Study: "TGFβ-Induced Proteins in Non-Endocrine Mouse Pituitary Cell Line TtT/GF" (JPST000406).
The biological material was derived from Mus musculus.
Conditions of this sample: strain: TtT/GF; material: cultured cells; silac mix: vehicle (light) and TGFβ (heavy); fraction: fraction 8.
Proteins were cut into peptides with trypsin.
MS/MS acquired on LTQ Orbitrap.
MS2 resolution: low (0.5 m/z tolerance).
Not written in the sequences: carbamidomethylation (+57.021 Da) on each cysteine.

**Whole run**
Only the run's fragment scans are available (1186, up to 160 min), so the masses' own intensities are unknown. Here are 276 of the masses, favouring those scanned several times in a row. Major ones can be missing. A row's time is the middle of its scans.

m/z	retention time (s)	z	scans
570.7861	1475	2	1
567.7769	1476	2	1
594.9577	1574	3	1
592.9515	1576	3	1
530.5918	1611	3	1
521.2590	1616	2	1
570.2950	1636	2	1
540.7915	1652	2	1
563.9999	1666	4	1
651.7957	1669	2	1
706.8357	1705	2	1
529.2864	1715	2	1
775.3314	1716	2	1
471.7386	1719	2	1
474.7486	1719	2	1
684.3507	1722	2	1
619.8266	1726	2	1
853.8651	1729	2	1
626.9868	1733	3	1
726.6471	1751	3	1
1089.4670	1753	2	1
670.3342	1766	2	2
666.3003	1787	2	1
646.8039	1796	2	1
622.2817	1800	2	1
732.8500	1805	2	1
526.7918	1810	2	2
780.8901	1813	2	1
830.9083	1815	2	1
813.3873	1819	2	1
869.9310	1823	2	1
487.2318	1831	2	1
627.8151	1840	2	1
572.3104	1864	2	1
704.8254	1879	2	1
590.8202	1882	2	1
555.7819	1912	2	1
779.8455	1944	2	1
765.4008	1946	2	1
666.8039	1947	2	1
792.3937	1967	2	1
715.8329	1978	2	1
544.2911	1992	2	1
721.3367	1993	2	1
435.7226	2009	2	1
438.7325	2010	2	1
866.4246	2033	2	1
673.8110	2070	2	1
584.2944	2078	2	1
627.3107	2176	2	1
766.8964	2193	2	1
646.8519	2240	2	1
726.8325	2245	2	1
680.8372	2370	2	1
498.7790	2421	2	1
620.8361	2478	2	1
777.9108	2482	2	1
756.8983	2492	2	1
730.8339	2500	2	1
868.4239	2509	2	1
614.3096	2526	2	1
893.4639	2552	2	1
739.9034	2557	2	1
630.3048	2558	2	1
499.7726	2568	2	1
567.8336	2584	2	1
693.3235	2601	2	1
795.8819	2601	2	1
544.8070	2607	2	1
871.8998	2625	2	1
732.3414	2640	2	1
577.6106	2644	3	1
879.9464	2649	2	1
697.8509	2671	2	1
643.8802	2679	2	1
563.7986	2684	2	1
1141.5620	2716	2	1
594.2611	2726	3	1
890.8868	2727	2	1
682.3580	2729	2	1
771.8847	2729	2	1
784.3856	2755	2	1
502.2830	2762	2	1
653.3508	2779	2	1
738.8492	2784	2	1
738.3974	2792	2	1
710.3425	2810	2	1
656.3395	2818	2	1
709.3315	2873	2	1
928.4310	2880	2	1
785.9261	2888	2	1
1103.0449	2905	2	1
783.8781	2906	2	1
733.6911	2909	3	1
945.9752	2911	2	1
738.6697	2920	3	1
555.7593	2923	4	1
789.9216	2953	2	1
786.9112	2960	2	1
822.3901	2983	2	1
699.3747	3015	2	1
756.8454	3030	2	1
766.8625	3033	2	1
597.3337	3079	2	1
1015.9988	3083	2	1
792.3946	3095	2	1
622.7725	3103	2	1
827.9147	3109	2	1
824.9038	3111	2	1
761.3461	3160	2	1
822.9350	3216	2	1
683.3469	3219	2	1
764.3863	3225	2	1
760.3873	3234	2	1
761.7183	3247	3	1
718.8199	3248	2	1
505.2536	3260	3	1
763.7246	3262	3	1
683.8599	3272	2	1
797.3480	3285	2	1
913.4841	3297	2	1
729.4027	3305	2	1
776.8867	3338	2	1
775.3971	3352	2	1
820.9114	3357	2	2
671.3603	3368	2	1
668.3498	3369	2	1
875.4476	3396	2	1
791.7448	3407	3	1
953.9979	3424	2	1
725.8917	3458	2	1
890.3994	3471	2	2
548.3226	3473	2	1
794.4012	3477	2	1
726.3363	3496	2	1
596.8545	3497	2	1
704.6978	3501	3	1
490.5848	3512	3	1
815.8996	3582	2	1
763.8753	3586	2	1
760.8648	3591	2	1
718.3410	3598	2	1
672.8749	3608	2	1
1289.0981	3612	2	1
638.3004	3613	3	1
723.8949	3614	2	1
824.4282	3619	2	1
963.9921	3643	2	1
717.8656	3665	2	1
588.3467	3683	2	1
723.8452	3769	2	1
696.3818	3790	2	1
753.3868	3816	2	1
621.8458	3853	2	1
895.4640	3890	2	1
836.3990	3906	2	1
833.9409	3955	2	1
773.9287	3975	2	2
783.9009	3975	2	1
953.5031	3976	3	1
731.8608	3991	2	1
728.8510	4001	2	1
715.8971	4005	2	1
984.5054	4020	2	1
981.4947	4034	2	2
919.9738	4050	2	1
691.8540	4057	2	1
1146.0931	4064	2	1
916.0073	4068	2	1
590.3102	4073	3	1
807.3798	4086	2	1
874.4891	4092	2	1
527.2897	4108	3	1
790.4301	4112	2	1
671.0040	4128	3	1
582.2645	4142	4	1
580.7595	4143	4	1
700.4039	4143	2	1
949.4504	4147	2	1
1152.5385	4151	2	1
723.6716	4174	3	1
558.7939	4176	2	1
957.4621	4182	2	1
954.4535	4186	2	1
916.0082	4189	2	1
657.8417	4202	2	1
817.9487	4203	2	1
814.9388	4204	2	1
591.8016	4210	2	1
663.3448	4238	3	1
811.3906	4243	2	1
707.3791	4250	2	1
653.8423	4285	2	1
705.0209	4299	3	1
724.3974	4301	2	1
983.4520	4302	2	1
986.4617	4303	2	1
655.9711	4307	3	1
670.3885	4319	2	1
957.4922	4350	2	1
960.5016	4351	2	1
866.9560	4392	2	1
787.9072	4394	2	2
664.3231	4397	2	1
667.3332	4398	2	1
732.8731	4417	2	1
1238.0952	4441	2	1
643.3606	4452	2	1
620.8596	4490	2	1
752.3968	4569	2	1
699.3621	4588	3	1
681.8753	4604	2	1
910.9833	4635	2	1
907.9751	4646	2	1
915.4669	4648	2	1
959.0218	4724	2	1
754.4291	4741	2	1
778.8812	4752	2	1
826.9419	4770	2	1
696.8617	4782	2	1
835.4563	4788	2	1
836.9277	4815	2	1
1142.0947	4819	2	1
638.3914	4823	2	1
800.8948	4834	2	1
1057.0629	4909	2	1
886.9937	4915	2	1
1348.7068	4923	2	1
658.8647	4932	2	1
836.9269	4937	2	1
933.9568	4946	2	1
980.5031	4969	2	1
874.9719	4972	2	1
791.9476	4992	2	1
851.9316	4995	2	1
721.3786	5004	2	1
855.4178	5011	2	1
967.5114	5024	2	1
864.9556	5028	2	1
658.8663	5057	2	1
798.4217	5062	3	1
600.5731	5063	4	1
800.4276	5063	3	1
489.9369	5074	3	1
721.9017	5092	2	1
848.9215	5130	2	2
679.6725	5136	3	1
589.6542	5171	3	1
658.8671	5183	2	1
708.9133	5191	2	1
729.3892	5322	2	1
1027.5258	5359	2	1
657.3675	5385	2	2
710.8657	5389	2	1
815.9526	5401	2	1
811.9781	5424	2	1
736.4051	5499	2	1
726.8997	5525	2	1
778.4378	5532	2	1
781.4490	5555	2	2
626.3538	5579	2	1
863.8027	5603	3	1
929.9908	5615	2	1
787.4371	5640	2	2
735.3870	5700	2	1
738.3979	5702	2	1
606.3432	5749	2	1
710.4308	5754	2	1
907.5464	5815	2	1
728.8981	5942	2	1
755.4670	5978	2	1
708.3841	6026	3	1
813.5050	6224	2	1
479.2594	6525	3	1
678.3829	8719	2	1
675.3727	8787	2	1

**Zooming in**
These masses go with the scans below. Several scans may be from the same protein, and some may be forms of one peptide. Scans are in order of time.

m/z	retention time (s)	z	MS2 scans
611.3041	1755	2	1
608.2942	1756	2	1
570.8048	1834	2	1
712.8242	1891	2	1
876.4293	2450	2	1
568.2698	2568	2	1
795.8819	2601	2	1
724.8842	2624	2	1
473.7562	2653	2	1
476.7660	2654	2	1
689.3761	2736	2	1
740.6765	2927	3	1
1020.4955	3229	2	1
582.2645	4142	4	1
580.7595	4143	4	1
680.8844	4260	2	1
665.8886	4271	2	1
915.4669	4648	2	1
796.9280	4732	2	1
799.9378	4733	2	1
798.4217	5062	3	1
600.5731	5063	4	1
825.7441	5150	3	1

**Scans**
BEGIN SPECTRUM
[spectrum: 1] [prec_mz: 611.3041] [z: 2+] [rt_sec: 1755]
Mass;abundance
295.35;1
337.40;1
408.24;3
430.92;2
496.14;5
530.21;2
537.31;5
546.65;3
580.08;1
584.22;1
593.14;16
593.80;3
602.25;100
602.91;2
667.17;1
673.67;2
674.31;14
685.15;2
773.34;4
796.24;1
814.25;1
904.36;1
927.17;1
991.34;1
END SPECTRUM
Matches: {"ETSMVHELNR(+6)": "confident, 99%"}
Protein: Protein transport protein Sec61 subunit alpha isoform 1 (Sec61a1, P61620)
Peak labels: 408.24 y3, 496.14 y8²⁺, 537.31 y4, 546.65 y9²⁺, 602.25 precursor-H2O²⁺, 674.31 y5, 773.34 y6

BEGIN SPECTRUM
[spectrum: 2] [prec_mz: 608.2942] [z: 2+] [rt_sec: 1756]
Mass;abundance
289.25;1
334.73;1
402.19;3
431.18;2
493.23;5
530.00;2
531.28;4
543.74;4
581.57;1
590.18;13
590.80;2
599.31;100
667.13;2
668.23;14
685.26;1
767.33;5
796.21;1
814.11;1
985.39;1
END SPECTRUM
Compared with scan 1, the neutral mass is about 6.02 Da lighter. Moved by the same mass, divided by the ion's charge: that scan's y3 to 402.19, y4 to 531.28, y5 to 668.23, y6 to 767.33, y8²⁺ to 493.23.
Matches: {"ETSMVHELNR": "confident, 99%"}
Protein: Protein transport protein Sec61 subunit alpha isoform 1 (Sec61a1, P61620)
Peak labels: 402.19 y3, 493.23 y8²⁺, 531.28 y4, 543.74 y9²⁺, 599.31 precursor-H2O²⁺, 668.23 y5, 685.26 b6, 767.33 y6

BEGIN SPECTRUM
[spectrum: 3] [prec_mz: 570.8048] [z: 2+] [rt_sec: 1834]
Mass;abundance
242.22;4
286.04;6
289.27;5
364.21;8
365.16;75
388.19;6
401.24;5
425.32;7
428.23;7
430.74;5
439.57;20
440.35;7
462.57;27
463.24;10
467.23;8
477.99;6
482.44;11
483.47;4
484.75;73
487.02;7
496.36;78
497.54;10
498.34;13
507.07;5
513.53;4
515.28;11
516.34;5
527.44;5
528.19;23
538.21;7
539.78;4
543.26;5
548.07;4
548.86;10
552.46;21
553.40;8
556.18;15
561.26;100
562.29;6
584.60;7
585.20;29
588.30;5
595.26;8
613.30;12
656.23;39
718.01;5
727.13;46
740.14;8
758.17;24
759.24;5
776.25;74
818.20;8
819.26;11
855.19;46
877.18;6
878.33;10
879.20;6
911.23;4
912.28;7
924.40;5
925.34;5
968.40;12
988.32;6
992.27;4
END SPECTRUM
Matches: {"TAIQAAGYPDK(+6)": "confident, 99%"}
Protein: Beta-enolase (Eno3, P21550)
Peak labels: 286.04 b3, 364.21 y7²⁺, 365.16 y3, 467.23 b5-H2O, 484.75 y9²⁺, 528.19 y4, 538.21 b6-H2O, 556.18 b6, 585.20 y5, 595.26 b7-H2O, 613.30 b7, 656.23 y6, 727.13 y7, 776.25 b8, 855.19 y8, 968.40 y9, 988.32 b10

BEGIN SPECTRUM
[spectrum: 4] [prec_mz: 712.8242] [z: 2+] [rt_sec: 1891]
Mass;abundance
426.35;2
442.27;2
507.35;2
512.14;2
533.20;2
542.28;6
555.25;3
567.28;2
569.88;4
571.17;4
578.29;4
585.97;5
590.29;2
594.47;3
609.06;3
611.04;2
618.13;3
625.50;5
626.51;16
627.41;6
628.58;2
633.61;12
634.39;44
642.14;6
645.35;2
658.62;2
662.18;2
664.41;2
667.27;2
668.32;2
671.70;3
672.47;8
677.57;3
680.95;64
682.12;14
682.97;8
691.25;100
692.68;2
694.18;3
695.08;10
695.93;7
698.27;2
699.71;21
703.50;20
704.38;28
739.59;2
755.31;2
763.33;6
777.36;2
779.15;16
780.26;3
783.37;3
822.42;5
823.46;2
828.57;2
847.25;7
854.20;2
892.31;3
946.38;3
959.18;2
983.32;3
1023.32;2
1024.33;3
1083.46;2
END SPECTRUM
Matches: {"TANDMIHAENM(ox)R(+6)": "confident, 99%"}
Protein: Moesin (Msn, P26041)
Peak labels: 442.27 y3, 533.20 b5, 571.17 y4, 626.51 y10²⁺, 642.14 y5, 703.50 precursor-H2O²⁺, 779.15 y6, 780.26 y6 M+1, 783.37 b7, 892.31 y7, 983.32 b9, 1023.32 y8

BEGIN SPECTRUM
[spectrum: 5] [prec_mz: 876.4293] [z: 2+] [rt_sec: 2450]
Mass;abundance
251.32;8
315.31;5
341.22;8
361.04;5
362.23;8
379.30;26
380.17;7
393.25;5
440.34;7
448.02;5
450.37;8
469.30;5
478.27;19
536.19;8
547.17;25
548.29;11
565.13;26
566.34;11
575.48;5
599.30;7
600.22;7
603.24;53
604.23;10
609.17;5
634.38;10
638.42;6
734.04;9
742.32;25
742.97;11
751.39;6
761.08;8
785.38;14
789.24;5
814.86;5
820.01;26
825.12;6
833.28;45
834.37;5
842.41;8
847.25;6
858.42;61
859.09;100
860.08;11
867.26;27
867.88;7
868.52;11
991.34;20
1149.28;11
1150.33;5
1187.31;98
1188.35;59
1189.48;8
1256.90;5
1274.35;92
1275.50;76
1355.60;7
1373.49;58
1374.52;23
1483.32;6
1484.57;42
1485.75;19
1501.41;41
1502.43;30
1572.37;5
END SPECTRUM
Matches: {"LHQVSPVDSGEYVCR(+6)": "confident, 99%"}
Protein: a variant or close relative of Basement membrane-specific heparan sulfate proteoglycan core protein (Hspg2, Q05793)
Peak labels: 341.22 y2, 361.04 b3-H2O, 362.23 b3-NH3, 379.30 b3, 380.17 b3 M+1, 440.34 y3, 478.27 b4, 547.17 b5-H2O, 548.29 b5-H2O M+1, 565.13 b5, 603.24 y4, 604.23 y4 M+1, 634.38 a6, 742.32 y13-H2O²⁺, 751.39 y13²⁺, 789.24 y6, 820.01 y14²⁺, 858.42 b8-H2O, 867.26 precursor-H2O²⁺, 991.34 y8, 1149.28 b11, 1150.33 b11 M+1, 1187.31 y10, 1188.35 y10 M+1, 1274.35 y11, 1275.50 y11 M+1, 1355.60 y12-H2O, 1373.49 y12, 1374.52 y12 M+1, 1484.57 y13-NH3, 1485.75 y13-NH3 M+1, 1501.41 y13, 1502.43 y13 M+1

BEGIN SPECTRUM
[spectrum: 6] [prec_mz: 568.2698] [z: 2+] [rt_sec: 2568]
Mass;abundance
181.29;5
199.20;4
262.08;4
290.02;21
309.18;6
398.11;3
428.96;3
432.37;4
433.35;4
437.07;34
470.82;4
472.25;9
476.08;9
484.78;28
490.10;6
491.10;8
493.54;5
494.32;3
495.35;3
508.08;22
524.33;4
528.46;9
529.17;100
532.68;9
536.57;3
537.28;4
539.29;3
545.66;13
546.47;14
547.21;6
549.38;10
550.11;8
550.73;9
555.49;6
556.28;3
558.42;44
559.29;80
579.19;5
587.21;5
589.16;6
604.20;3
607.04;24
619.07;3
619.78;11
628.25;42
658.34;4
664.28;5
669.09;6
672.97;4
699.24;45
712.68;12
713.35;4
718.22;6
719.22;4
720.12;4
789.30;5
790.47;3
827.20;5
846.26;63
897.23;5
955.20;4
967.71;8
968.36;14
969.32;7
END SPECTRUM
Matches: {"CEFAVGYQR(+6)": "confident, 99%"}
Protein: Leucine--tRNA ligase, cytoplasmic (Lars1, Q8BMJ2)
Peak labels: 262.08 a2, 290.02 b2, 309.18 y2, 437.07 b3, 472.25 y3, 490.10 b4-H2O, 508.08 b4, 529.17 y4, 559.29 precursor-H2O²⁺, 579.19 a5, 589.16 b5-H2O, 607.04 b5, 628.25 y5, 664.28 b6, 699.24 y6, 827.20 b7, 846.26 y7

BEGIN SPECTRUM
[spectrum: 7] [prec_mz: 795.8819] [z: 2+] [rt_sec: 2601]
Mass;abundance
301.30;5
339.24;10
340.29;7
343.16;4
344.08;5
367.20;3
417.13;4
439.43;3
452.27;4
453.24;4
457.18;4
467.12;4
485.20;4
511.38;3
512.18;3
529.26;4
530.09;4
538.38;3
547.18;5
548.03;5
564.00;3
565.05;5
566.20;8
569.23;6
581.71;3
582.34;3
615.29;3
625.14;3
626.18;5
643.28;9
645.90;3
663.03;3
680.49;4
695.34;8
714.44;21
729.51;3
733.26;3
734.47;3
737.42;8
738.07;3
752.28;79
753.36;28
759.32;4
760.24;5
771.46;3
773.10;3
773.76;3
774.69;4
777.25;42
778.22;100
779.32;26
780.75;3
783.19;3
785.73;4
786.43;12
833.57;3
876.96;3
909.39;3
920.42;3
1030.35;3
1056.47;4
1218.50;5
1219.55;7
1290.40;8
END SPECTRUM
Matches: {"NSVAYM(ox)DQQTGNLK(+6)": "tentative, 40%"}
Protein: Collagen alpha-1(I) chain (Col1a1, P11087), if the peptide is right
Peak labels: 301.30 b3, 344.08 a4, 538.38 y5, 786.43 precursor-H2O²⁺, 909.39 y8, 1056.47 y9, 1219.55 y10

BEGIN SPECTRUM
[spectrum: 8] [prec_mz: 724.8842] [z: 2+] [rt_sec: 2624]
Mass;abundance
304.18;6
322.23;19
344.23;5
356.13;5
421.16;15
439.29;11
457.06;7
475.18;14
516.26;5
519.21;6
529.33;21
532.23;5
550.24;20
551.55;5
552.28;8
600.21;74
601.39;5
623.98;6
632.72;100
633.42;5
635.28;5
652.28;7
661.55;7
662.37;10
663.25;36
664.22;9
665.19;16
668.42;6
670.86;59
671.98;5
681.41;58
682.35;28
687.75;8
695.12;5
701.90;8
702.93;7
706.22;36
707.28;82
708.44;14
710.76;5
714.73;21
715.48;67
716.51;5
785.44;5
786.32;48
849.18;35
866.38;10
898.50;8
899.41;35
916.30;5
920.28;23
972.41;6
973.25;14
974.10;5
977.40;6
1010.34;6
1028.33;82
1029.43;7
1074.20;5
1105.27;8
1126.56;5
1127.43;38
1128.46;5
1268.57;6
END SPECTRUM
Matches: {"IAHVELADAGQYR(+6)": "confident, 99%"}
Protein: Basement membrane-specific heparan sulfate proteoglycan core protein (Hspg2, Q05793)
Peak labels: 304.18 b3-H2O, 322.23 b3, 344.23 y2, 421.16 b4, 529.33 y4, 532.23 b5-H2O, 550.24 b5, 600.21 y5, 601.39 y5 M+1, 632.72 y11²⁺, 663.25 b6, 664.22 b6 M+1, 668.42 y12²⁺, 786.32 y7, 849.18 b8, 899.41 y8, 920.28 b9, 977.40 b10, 1010.34 y9-H2O, 1028.33 y9, 1029.43 y9 M+1, 1127.43 y10, 1128.46 y10 M+1, 1268.57 b12

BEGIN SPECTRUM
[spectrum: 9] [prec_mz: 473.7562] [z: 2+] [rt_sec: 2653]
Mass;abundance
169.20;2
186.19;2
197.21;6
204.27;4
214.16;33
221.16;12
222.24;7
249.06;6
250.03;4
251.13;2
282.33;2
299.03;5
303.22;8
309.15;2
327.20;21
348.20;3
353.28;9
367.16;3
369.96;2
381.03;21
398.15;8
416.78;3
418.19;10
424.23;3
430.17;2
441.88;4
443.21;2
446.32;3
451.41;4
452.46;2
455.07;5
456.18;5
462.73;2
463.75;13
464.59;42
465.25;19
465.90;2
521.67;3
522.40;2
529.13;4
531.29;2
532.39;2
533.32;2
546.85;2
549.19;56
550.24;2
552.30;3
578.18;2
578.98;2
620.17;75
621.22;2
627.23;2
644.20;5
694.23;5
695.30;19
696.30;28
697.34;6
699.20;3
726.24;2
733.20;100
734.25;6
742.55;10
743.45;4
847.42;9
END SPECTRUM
Matches: {"VNLAMDVGK": "confident, 99%"}
Protein: Pyruvate kinase PKM (Pkm, P52480)
Peak labels: 197.21 b2-NH3, 204.27 y2, 214.16 b2, 299.03 a3, 303.22 y3, 327.20 b3, 367.16 y7²⁺, 381.03 b4-NH3, 398.15 b4, 418.19 y4, 424.23 y8²⁺, 464.59 precursor-H2O²⁺, 529.13 b5, 531.29 y5-H2O, 549.19 y5, 550.24 y5 M+1, 620.17 y6, 621.22 y6 M+1, 644.20 b6, 726.24 b7-NH3, 733.20 y7, 734.25 y7 M+1, 847.42 y8

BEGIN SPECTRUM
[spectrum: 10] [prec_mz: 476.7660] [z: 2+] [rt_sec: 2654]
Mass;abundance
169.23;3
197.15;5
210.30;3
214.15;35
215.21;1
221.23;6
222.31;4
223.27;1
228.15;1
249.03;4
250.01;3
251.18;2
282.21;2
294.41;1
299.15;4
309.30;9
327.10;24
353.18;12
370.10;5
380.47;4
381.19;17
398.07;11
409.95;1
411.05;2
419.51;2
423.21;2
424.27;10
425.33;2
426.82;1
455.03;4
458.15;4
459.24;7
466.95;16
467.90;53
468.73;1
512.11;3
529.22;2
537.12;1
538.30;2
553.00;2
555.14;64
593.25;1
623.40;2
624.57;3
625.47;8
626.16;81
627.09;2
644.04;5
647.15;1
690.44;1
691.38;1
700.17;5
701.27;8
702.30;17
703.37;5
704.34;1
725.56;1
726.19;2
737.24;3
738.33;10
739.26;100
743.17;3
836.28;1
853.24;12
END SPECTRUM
Compared with scan 9, this peptide measures about 6.02 Da heavier. The peaks in common include scan 9's b2, b3, b4, b5 and b6. Shifted by that mass: that scan's y4 to 424.27, y5 to 555.14, y6 to 626.16, y7 to 739.26, y8 to 853.24.
Matches: {"VNLAMDVGK(+6)": "confident, 99%"}
Protein: Pyruvate kinase PKM (Pkm, P52480)
Peak labels: 197.15 b2-NH3, 214.15 b2, 299.15 a3, 309.30 y3 or b3-H2O, 327.10 b3, 381.19 b4-NH3, 398.07 b4, 424.27 y4, 425.33 y4 M+1, 467.90 precursor-H2O²⁺, 512.11 b5-NH3, 529.22 b5, 555.14 y5, 626.16 y6, 644.04 b6, 726.19 b7-NH3, 739.26 y7, 743.17 b7, 853.24 y8

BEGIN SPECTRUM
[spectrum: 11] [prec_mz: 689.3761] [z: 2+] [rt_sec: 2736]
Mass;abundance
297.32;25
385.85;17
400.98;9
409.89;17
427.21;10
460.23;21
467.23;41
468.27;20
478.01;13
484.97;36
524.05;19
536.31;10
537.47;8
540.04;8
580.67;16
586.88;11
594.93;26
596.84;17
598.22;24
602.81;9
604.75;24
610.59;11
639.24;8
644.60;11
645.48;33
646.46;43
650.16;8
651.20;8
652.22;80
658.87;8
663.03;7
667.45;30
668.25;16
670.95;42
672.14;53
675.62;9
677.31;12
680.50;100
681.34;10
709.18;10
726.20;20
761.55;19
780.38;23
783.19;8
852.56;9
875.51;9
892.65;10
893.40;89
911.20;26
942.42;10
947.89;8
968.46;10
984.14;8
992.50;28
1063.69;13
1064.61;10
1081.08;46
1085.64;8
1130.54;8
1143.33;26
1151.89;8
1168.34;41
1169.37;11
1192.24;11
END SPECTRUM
Matches: {"NAEAVLQGQGLSGK(+6)": "confident, 99%"}
Protein: Protein flightless-1 homolog (Flii, Q9JJ28)
Peak labels: 385.85 b4, 409.89 y4, 467.23 y5, 484.97 b5, 596.84 y12²⁺, 598.22 b6, 652.22 y7, 680.50 precursor-H2O²⁺, 709.18 b7-NH3, 726.20 b7, 780.38 y8, 783.19 b8, 893.40 y9, 911.20 b9, 968.46 b10, 992.50 y10, 1168.34 b12, 1169.37 b12 M+1

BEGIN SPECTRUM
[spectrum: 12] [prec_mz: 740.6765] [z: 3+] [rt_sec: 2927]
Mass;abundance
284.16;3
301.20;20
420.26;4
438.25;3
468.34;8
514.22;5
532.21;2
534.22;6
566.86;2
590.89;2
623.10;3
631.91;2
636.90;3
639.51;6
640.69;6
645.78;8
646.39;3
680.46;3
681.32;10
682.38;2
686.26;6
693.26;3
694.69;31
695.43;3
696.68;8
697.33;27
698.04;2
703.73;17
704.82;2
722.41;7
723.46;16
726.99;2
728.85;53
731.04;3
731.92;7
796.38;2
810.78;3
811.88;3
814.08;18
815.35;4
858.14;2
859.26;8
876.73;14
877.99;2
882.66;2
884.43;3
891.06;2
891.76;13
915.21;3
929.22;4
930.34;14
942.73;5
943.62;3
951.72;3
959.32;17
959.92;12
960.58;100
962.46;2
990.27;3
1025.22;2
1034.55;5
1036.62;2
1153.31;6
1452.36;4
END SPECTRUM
Matches: {"YHHCTDEPLHAIYDSVEK(+6)": "confident, 99%"}
Protein: Asparagine synthetase [glutamine-hydrolyzing] (Asns, Q61024)
Peak labels: 301.20 b2, 438.25 b3, 468.34 y4, 534.22 y9²⁺, 590.89 y10²⁺, 639.51 y11²⁺, 645.78 b10²⁺, 681.32 b11²⁺, 694.69 y12-H2O²⁺, 703.73 y12²⁺, 728.85 b12-H2O²⁺, 811.88 y14²⁺, 814.08 b6, 859.26 y7, 876.73 b14²⁺, 891.76 y15²⁺, 930.34 y8, 960.58 y16²⁺, 1034.55 b17²⁺, 1153.31 b9

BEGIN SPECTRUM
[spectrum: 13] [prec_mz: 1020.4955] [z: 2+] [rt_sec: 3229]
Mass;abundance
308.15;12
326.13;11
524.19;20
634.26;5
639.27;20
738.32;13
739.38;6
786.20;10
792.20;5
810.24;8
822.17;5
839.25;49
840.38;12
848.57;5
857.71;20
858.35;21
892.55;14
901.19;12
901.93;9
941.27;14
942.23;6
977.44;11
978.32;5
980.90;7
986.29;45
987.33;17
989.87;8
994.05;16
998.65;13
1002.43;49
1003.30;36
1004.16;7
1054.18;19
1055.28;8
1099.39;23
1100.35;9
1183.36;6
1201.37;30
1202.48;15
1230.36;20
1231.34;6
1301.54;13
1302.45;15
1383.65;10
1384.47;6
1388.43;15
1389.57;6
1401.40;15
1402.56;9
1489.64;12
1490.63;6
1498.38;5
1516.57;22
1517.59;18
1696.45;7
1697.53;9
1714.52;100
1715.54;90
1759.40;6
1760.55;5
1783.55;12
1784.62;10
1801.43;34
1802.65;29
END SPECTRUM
Matches: {"THSPQTSAMLFTVDNEAGK(+6)": "confident, 99%"}
Protein: Alanine--tRNA ligase, cytoplasmic (Aars1, Q8BGQ7)
Peak labels: 326.13 b3, 524.19 y5, 634.26 b6-H2O, 639.27 y6, 738.32 y7, 739.38 y7 M+1, 792.20 b8-H2O, 810.24 b8, 822.17 y8-NH3, 839.25 y8, 840.38 y8 M+1, 857.71 y16²⁺, 901.19 y17²⁺, 941.27 b9, 942.23 b9 M+1, 986.29 y9, 987.33 y9 M+1, 1054.18 b10, 1055.28 b10 M+1, 1099.39 y10, 1100.35 y10 M+1, 1183.36 b11-H2O, 1201.37 b11, 1202.48 b11 M+1, 1230.36 y11, 1231.34 y11 M+1, 1301.54 y12, 1302.45 b12, 1383.65 b13-H2O, 1388.43 y13, 1389.57 y13 M+1, 1401.40 b13, 1402.56 b13 M+1, 1489.64 y14, 1490.63 y14 M+1, 1498.38 b14-H2O, 1516.57 b14, 1517.59 b14 M+1, 1696.45 y16-H2O, 1697.53 y16-NH3, 1714.52 y16, 1715.54 y16 M+1, 1759.40 b16, 1760.55 b16 M+1, 1801.43 y17

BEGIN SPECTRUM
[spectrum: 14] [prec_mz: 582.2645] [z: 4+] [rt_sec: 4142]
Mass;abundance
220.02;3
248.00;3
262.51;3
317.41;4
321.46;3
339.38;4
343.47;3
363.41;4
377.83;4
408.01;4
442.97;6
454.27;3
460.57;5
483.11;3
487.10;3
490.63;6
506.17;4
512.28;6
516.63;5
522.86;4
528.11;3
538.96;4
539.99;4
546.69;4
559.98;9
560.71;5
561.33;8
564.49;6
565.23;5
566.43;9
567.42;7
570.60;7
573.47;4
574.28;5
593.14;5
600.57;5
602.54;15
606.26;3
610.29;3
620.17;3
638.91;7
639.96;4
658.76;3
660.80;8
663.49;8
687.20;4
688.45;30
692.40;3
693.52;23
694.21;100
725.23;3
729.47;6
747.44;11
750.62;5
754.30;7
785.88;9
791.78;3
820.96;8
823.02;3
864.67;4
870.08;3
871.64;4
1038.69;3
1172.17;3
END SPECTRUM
Matches: {"SCCDYALHVDITHWNDSVK(+6)": "confident, 99%"}
Protein: Dihydropyrimidinase-related protein 3 (Dpysl3, Q62188)
Peak labels: 220.02 a2, 248.00 b2, 339.38 y3, 408.01 b3, 454.27 y4, 663.49 b16³⁺, 747.44 y18³⁺, 754.30 y6, 785.88 y13²⁺, 820.96 y14²⁺

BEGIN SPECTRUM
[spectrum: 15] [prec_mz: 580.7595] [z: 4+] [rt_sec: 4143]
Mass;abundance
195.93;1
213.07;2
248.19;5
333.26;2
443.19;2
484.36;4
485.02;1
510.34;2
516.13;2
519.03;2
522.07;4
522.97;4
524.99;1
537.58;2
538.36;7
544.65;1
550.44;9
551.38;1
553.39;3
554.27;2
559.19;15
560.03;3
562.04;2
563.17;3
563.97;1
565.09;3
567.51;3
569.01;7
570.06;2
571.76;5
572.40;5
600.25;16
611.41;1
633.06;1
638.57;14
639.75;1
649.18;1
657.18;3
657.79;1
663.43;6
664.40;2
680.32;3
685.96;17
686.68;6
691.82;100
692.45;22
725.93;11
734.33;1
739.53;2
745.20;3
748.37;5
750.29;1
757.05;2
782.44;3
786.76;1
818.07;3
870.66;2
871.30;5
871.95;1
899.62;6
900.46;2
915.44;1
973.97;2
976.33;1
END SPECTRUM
Compared with scan 14, this peptide measures about 6.02 Da lighter. Shared peaks include scan 14's b2. Shifted by that mass, divided by the ion's charge: scan 14's y6 to 748.37, y13²⁺ to 782.44, y14²⁺ to 818.07.
Matches: {"SCCDYALHVDITHWNDSVK": "confident, 99%"}
Protein: Dihydropyrimidinase-related protein 3 (Dpysl3, Q62188)
Peak labels: 248.19 b2, 550.44 y9²⁺, 600.25 y15³⁺, 638.57 y16³⁺, 685.96 b5 or y17-H2O³⁺, 691.82 y17³⁺, 692.45 b17³⁺, 725.93 y12²⁺, 748.37 y6, 782.44 y13²⁺, 818.07 y14²⁺, 899.62 y15²⁺

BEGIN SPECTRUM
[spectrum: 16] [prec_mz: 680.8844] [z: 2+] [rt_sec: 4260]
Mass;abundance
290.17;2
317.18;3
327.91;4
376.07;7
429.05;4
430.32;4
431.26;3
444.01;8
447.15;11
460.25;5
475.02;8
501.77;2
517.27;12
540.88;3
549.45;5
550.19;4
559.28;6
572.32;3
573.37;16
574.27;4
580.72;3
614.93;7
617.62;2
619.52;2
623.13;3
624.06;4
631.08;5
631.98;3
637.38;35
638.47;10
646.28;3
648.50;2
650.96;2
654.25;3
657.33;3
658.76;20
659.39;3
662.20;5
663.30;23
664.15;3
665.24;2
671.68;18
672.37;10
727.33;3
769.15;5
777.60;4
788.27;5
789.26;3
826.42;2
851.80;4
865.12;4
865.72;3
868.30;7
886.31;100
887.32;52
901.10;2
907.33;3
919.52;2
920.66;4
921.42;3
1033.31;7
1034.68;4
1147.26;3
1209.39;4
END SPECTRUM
Matches: {"VDLFPTDIGLHK(+6)": "confident, 99%"}
Protein: Protein-glutamine gamma-glutamyltransferase 2 (Tgm2, P21981)
Peak labels: 290.17 y2, 327.91 b3, 447.15 a4, 460.25 y4, 475.02 b4, 517.27 y9²⁺, 572.32 b5, 573.37 y5, 574.27 y5 M+1, 671.68 precursor-H2O²⁺, 788.27 b7, 868.30 y8-H2O, 886.31 y8, 887.32 y8 M+1, 1033.31 y9

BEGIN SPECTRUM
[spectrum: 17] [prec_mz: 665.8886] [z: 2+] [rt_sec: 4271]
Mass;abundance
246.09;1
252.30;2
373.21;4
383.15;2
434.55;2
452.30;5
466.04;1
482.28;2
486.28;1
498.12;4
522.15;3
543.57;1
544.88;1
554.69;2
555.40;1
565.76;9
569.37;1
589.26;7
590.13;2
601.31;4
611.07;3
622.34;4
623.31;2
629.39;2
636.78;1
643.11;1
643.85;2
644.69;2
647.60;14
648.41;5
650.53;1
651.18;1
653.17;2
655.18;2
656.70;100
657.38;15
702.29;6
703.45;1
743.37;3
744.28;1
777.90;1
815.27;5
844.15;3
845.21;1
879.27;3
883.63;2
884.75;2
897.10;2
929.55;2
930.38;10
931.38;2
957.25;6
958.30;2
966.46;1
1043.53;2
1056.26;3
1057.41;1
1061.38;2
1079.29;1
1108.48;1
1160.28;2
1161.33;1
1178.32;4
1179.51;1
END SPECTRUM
Matches: {"EASIDILHSIVK(+6)": "confident, 99%"}
Protein: 26S proteasome non-ATPase regulatory subunit 11 (Psmd11, Q8BG32)
Peak labels: 452.30 y4, 498.12 b5-H2O, 522.15 y9²⁺, 565.76 y10²⁺, 589.26 y5, 590.13 y5 M+1, 601.31 y11²⁺, 611.07 b6-H2O, 656.70 precursor-H2O²⁺, 702.29 y6, 703.45 y6 M+1, 815.27 y7, 879.27 b8, 930.38 y8, 931.38 y8 M+1

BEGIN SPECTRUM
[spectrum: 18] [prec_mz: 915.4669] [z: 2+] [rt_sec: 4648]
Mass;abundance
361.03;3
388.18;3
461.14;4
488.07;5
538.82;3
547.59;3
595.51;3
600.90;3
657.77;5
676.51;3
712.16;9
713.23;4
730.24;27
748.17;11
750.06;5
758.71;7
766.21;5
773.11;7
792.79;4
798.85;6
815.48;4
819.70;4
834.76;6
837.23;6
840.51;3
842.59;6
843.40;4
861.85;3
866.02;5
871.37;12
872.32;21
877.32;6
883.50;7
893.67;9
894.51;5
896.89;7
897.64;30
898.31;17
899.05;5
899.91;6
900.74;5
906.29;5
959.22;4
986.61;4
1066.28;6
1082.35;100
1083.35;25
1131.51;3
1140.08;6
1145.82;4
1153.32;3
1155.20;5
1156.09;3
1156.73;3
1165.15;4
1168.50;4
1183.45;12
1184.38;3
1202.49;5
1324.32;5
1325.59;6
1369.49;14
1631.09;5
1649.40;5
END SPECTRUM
Matches: {"VTIM(ox)WTPPDSVVSGYR(+6)": "confident, 99%"}
Protein: Fibronectin (Fn1, P11276)
Peak labels: 461.14 b4, 488.07 y4, 730.24 b6-H2O, 748.17 b6, 758.71 y13²⁺, 871.37 y8-NH3, 906.29 precursor-H2O²⁺, 1082.35 y10, 1083.35 y10 M+1, 1183.45 y11, 1184.38 y11 M+1, 1369.49 y12

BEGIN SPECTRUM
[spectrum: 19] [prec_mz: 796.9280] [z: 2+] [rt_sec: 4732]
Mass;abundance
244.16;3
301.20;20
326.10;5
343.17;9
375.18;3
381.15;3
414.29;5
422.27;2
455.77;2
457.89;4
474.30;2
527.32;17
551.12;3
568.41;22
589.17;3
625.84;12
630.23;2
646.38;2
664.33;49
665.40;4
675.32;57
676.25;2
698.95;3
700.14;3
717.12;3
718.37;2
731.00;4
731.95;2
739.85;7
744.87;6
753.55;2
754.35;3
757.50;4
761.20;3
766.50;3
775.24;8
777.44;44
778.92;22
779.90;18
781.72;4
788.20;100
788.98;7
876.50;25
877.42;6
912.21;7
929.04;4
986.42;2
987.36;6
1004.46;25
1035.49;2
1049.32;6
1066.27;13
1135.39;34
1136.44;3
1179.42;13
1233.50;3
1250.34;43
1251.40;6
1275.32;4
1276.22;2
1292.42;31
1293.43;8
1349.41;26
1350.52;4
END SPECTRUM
Matches: {"NEVDMQVLHLLGPK": "confident, 99%"}
Protein: Glutamine--tRNA ligase (Qars1, Q8BML9)
Peak labels: 301.20 y3, 326.10 b3-NH3, 343.17 b3, 414.29 y4, 457.89 b4, 527.32 y5, 568.41 y10²⁺, 589.17 b5, 625.84 y11²⁺, 664.33 y6, 665.40 y6 M+1, 675.32 y12²⁺ or b12²⁺, 700.14 b6-NH3, 717.12 b6, 739.85 y13²⁺, 777.44 y7, 788.20 precursor-H2O²⁺, 876.50 y8, 877.42 y8 M+1, 912.21 b8-NH3, 986.42 y9-H2O, 987.36 y9-NH3, 1004.46 y9, 1049.32 b9-NH3, 1066.27 b9, 1135.39 y10, 1136.44 y10 M+1, 1179.42 b10, 1233.50 y11-NH3, 1250.34 y11, 1251.40 y11 M+1, 1292.42 b11, 1293.43 b11 M+1, 1349.41 b12 or y12

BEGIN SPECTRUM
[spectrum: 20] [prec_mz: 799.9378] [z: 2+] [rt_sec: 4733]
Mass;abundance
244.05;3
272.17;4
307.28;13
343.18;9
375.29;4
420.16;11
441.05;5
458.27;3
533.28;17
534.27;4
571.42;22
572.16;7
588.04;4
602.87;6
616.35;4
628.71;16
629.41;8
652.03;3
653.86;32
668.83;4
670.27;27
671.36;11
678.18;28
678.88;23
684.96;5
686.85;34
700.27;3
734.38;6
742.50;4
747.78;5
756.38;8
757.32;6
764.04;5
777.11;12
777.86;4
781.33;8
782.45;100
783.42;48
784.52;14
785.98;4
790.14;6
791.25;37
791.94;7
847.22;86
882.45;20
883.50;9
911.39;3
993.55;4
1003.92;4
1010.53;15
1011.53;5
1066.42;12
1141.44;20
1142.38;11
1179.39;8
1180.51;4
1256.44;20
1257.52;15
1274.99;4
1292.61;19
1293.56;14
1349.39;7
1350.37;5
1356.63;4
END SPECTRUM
Relative to scan 19, this peptide measures about 6.02 Da heavier. Recurring here: scan 19's b3, b9, b10 and b11. Moved by the same mass: that scan's y3 to 307.28, y4 to 420.16, y5 to 533.28, y6 to 670.27, y7 to 783.42.
Matches: {"NEVDMQVLHLLGPK(+6)": "confident, 99%"}
Protein: Glutamine--tRNA ligase (Qars1, Q8BML9)
Peak labels: 244.05 b2, 307.28 y3, 343.18 b3, 420.16 y4, 441.05 b4-NH3, 533.28 y5, 534.27 y5 M+1, 571.42 y10²⁺, 572.16 b5-NH3, 628.71 y11²⁺, 670.27 y6, 671.36 y6 M+1, 678.18 y12²⁺, 700.27 b6-NH3, 783.42 y7, 784.52 y7 M+1, 791.25 precursor-H2O²⁺, 882.45 y8, 883.50 y8 M+1, 911.39 b8-H2O, 993.55 y9-NH3, 1010.53 y9, 1011.53 y9 M+1, 1066.42 b9, 1141.44 y10, 1142.38 y10 M+1, 1179.39 b10, 1180.51 b10 M+1, 1292.61 b11, 1293.56 b11 M+1

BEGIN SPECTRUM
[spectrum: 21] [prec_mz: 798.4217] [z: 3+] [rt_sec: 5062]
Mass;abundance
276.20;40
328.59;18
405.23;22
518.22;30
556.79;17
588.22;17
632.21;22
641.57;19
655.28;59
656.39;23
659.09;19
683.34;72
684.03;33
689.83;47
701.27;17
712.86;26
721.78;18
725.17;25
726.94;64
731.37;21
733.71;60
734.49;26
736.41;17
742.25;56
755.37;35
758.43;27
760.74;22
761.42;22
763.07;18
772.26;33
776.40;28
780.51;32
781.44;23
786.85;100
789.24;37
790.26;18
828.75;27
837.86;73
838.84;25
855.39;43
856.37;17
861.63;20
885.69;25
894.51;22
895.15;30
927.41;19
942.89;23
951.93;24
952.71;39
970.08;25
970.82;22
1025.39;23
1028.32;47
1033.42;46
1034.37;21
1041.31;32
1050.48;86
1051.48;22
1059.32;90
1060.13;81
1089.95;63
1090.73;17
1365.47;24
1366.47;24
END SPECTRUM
Matches: {"LTLYDIAHTPGVAADLSHIETR": "confident, 99%"}
Protein: Malate dehydrogenase, mitochondrial (Mdh2, P08249)
Peak labels: 276.20 y2, 405.23 y3, 518.22 y4, 556.79 y10²⁺, 588.22 b5-H2O, 641.57 b12²⁺, 655.28 y5, 656.39 y5 M+1, 683.34 y13²⁺, 701.27 b6-H2O, 712.86 b14²⁺, 726.94 y20³⁺, 733.71 y14²⁺, 742.25 y6, 760.74 y21³⁺ or b15-H2O²⁺, 772.26 b7-H2O, 837.86 y16²⁺, 855.39 y7, 856.37 y7 M+1, 894.51 y17²⁺, 927.41 b8, 951.93 y18²⁺, 1028.32 b9, 1033.42 y19²⁺, 1041.31 y9, 1050.48 b20-H2O²⁺, 1059.32 b20²⁺, 1089.95 y20²⁺, 1365.47 y13, 1366.47 y13 M+1

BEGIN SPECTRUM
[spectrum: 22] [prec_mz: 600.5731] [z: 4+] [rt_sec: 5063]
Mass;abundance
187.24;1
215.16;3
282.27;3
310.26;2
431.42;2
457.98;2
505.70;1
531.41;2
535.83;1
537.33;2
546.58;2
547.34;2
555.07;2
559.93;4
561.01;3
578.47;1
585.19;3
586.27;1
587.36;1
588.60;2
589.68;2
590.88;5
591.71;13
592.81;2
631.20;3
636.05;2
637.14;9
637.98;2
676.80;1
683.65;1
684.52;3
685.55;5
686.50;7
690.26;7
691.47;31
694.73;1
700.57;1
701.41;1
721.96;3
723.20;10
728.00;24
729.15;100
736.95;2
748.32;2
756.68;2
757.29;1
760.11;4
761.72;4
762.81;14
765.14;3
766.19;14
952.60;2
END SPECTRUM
Relative to scan 21, the neutral mass is about 6.02 Da heavier. Shifted by that mass, divided by the ion's charge: scan 21's y2 to 282.27, y10²⁺ to 559.93, y13²⁺ to 686.50, y20³⁺ to 729.15.
Matches: {"LTLYDIAHTPGVAADLSHIETR(+6)": "confident, 99%"}
Protein: Malate dehydrogenase, mitochondrial (Mdh2, P08249)
Peak labels: 215.16 b2, 282.27 y2, 431.42 y7²⁺, 559.93 y10²⁺, 591.71 b11²⁺, 637.14 y18³⁺, 686.50 y13²⁺, 691.47 y19³⁺, 723.20 y20-H2O³⁺, 728.00 y14-H2O²⁺, 729.15 y20³⁺, 762.81 y21³⁺

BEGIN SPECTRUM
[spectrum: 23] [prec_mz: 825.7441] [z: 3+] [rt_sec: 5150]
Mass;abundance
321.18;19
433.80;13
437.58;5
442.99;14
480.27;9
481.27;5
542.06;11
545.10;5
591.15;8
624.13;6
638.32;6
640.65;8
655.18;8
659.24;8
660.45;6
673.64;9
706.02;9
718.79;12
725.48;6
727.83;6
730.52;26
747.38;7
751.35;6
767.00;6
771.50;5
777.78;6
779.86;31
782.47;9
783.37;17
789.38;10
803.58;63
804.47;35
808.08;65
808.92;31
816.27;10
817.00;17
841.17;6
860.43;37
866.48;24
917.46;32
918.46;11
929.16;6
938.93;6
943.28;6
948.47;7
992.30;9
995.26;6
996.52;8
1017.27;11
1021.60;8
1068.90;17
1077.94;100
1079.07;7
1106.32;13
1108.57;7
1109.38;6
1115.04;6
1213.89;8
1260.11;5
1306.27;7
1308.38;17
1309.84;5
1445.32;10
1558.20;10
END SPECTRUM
Matches: {"CSATGNPTPMLEWIGGPSGQLPAK(+6)": "confident, 99%"}
Protein: Basement membrane-specific heparan sulfate proteoglycan core protein (Hspg2, Q05793)
Peak labels: 321.18 y3, 591.15 b6, 673.64 y13²⁺, 779.86 b14²⁺, 789.38 b8, 803.58 y8, 804.47 y8 M+1, 808.08 b15²⁺, 860.43 y9, 917.46 y10, 918.46 y10 M+1, 929.16 b18²⁺, 943.28 y18²⁺, 948.47 b19-H2O²⁺, 1017.27 b10, 1021.60 b20²⁺, 1068.90 b21-H2O²⁺, 1077.94 b21²⁺

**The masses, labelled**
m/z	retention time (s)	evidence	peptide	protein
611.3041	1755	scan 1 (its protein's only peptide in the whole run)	ETSMVHELNR(+6)	Sec61a1 (rests on one peptide)
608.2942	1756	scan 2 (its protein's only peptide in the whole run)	ETSMVHELNR	Sec61a1 (rests on one peptide)
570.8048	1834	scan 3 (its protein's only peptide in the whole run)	TAIQAAGYPDK(+6)	Eno3 (rests on one peptide)
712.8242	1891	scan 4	TANDMIHAENM(ox)R(+6)	Msn
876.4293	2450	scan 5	LHQVSPVDSGEYVCR(+6)	a variant or close relative of Hspg2
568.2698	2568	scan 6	CEFAVGYQR(+6)	Lars1
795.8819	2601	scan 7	NSVAYM(ox)DQQTGNLK(+6) (only a guess)	Col1a1, if the peptide is right
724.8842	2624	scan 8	IAHVELADAGQYR(+6)	Hspg2
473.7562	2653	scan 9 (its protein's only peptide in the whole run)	VNLAMDVGK	Pkm (rests on one peptide)
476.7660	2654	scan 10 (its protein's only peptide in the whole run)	VNLAMDVGK(+6)	Pkm (rests on one peptide)
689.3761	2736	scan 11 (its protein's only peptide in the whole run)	NAEAVLQGQGLSGK(+6)	Flii (rests on one peptide)
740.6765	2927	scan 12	YHHCTDEPLHAIYDSVEK(+6)	Asns
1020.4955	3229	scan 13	THSPQTSAMLFTVDNEAGK(+6)	Aars1
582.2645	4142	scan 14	SCCDYALHVDITHWNDSVK(+6)	Dpysl3
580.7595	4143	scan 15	SCCDYALHVDITHWNDSVK	Dpysl3
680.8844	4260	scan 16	VDLFPTDIGLHK(+6)	Tgm2
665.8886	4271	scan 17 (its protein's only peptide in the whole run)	EASIDILHSIVK(+6)	Psmd11 (rests on one peptide)
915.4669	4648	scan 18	VTIM(ox)WTPPDSVVSGYR(+6)	Fn1
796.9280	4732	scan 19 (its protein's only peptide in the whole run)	NEVDMQVLHLLGPK	Qars1 (rests on one peptide)
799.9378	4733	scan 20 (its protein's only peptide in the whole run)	NEVDMQVLHLLGPK(+6)	Qars1 (rests on one peptide)
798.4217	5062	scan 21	LTLYDIAHTPGVAADLSHIETR	Mdh2
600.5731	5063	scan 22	LTLYDIAHTPGVAADLSHIETR(+6)	Mdh2
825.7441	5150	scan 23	CSATGNPTPMLEWIGGPSGQLPAK(+6)	Hspg2

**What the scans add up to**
- Scans 5, 8 and 23: 3 peptides of Basement membrane-specific heparan sulfate proteoglycan core protein (Hspg2, Q05793) or of its close relatives.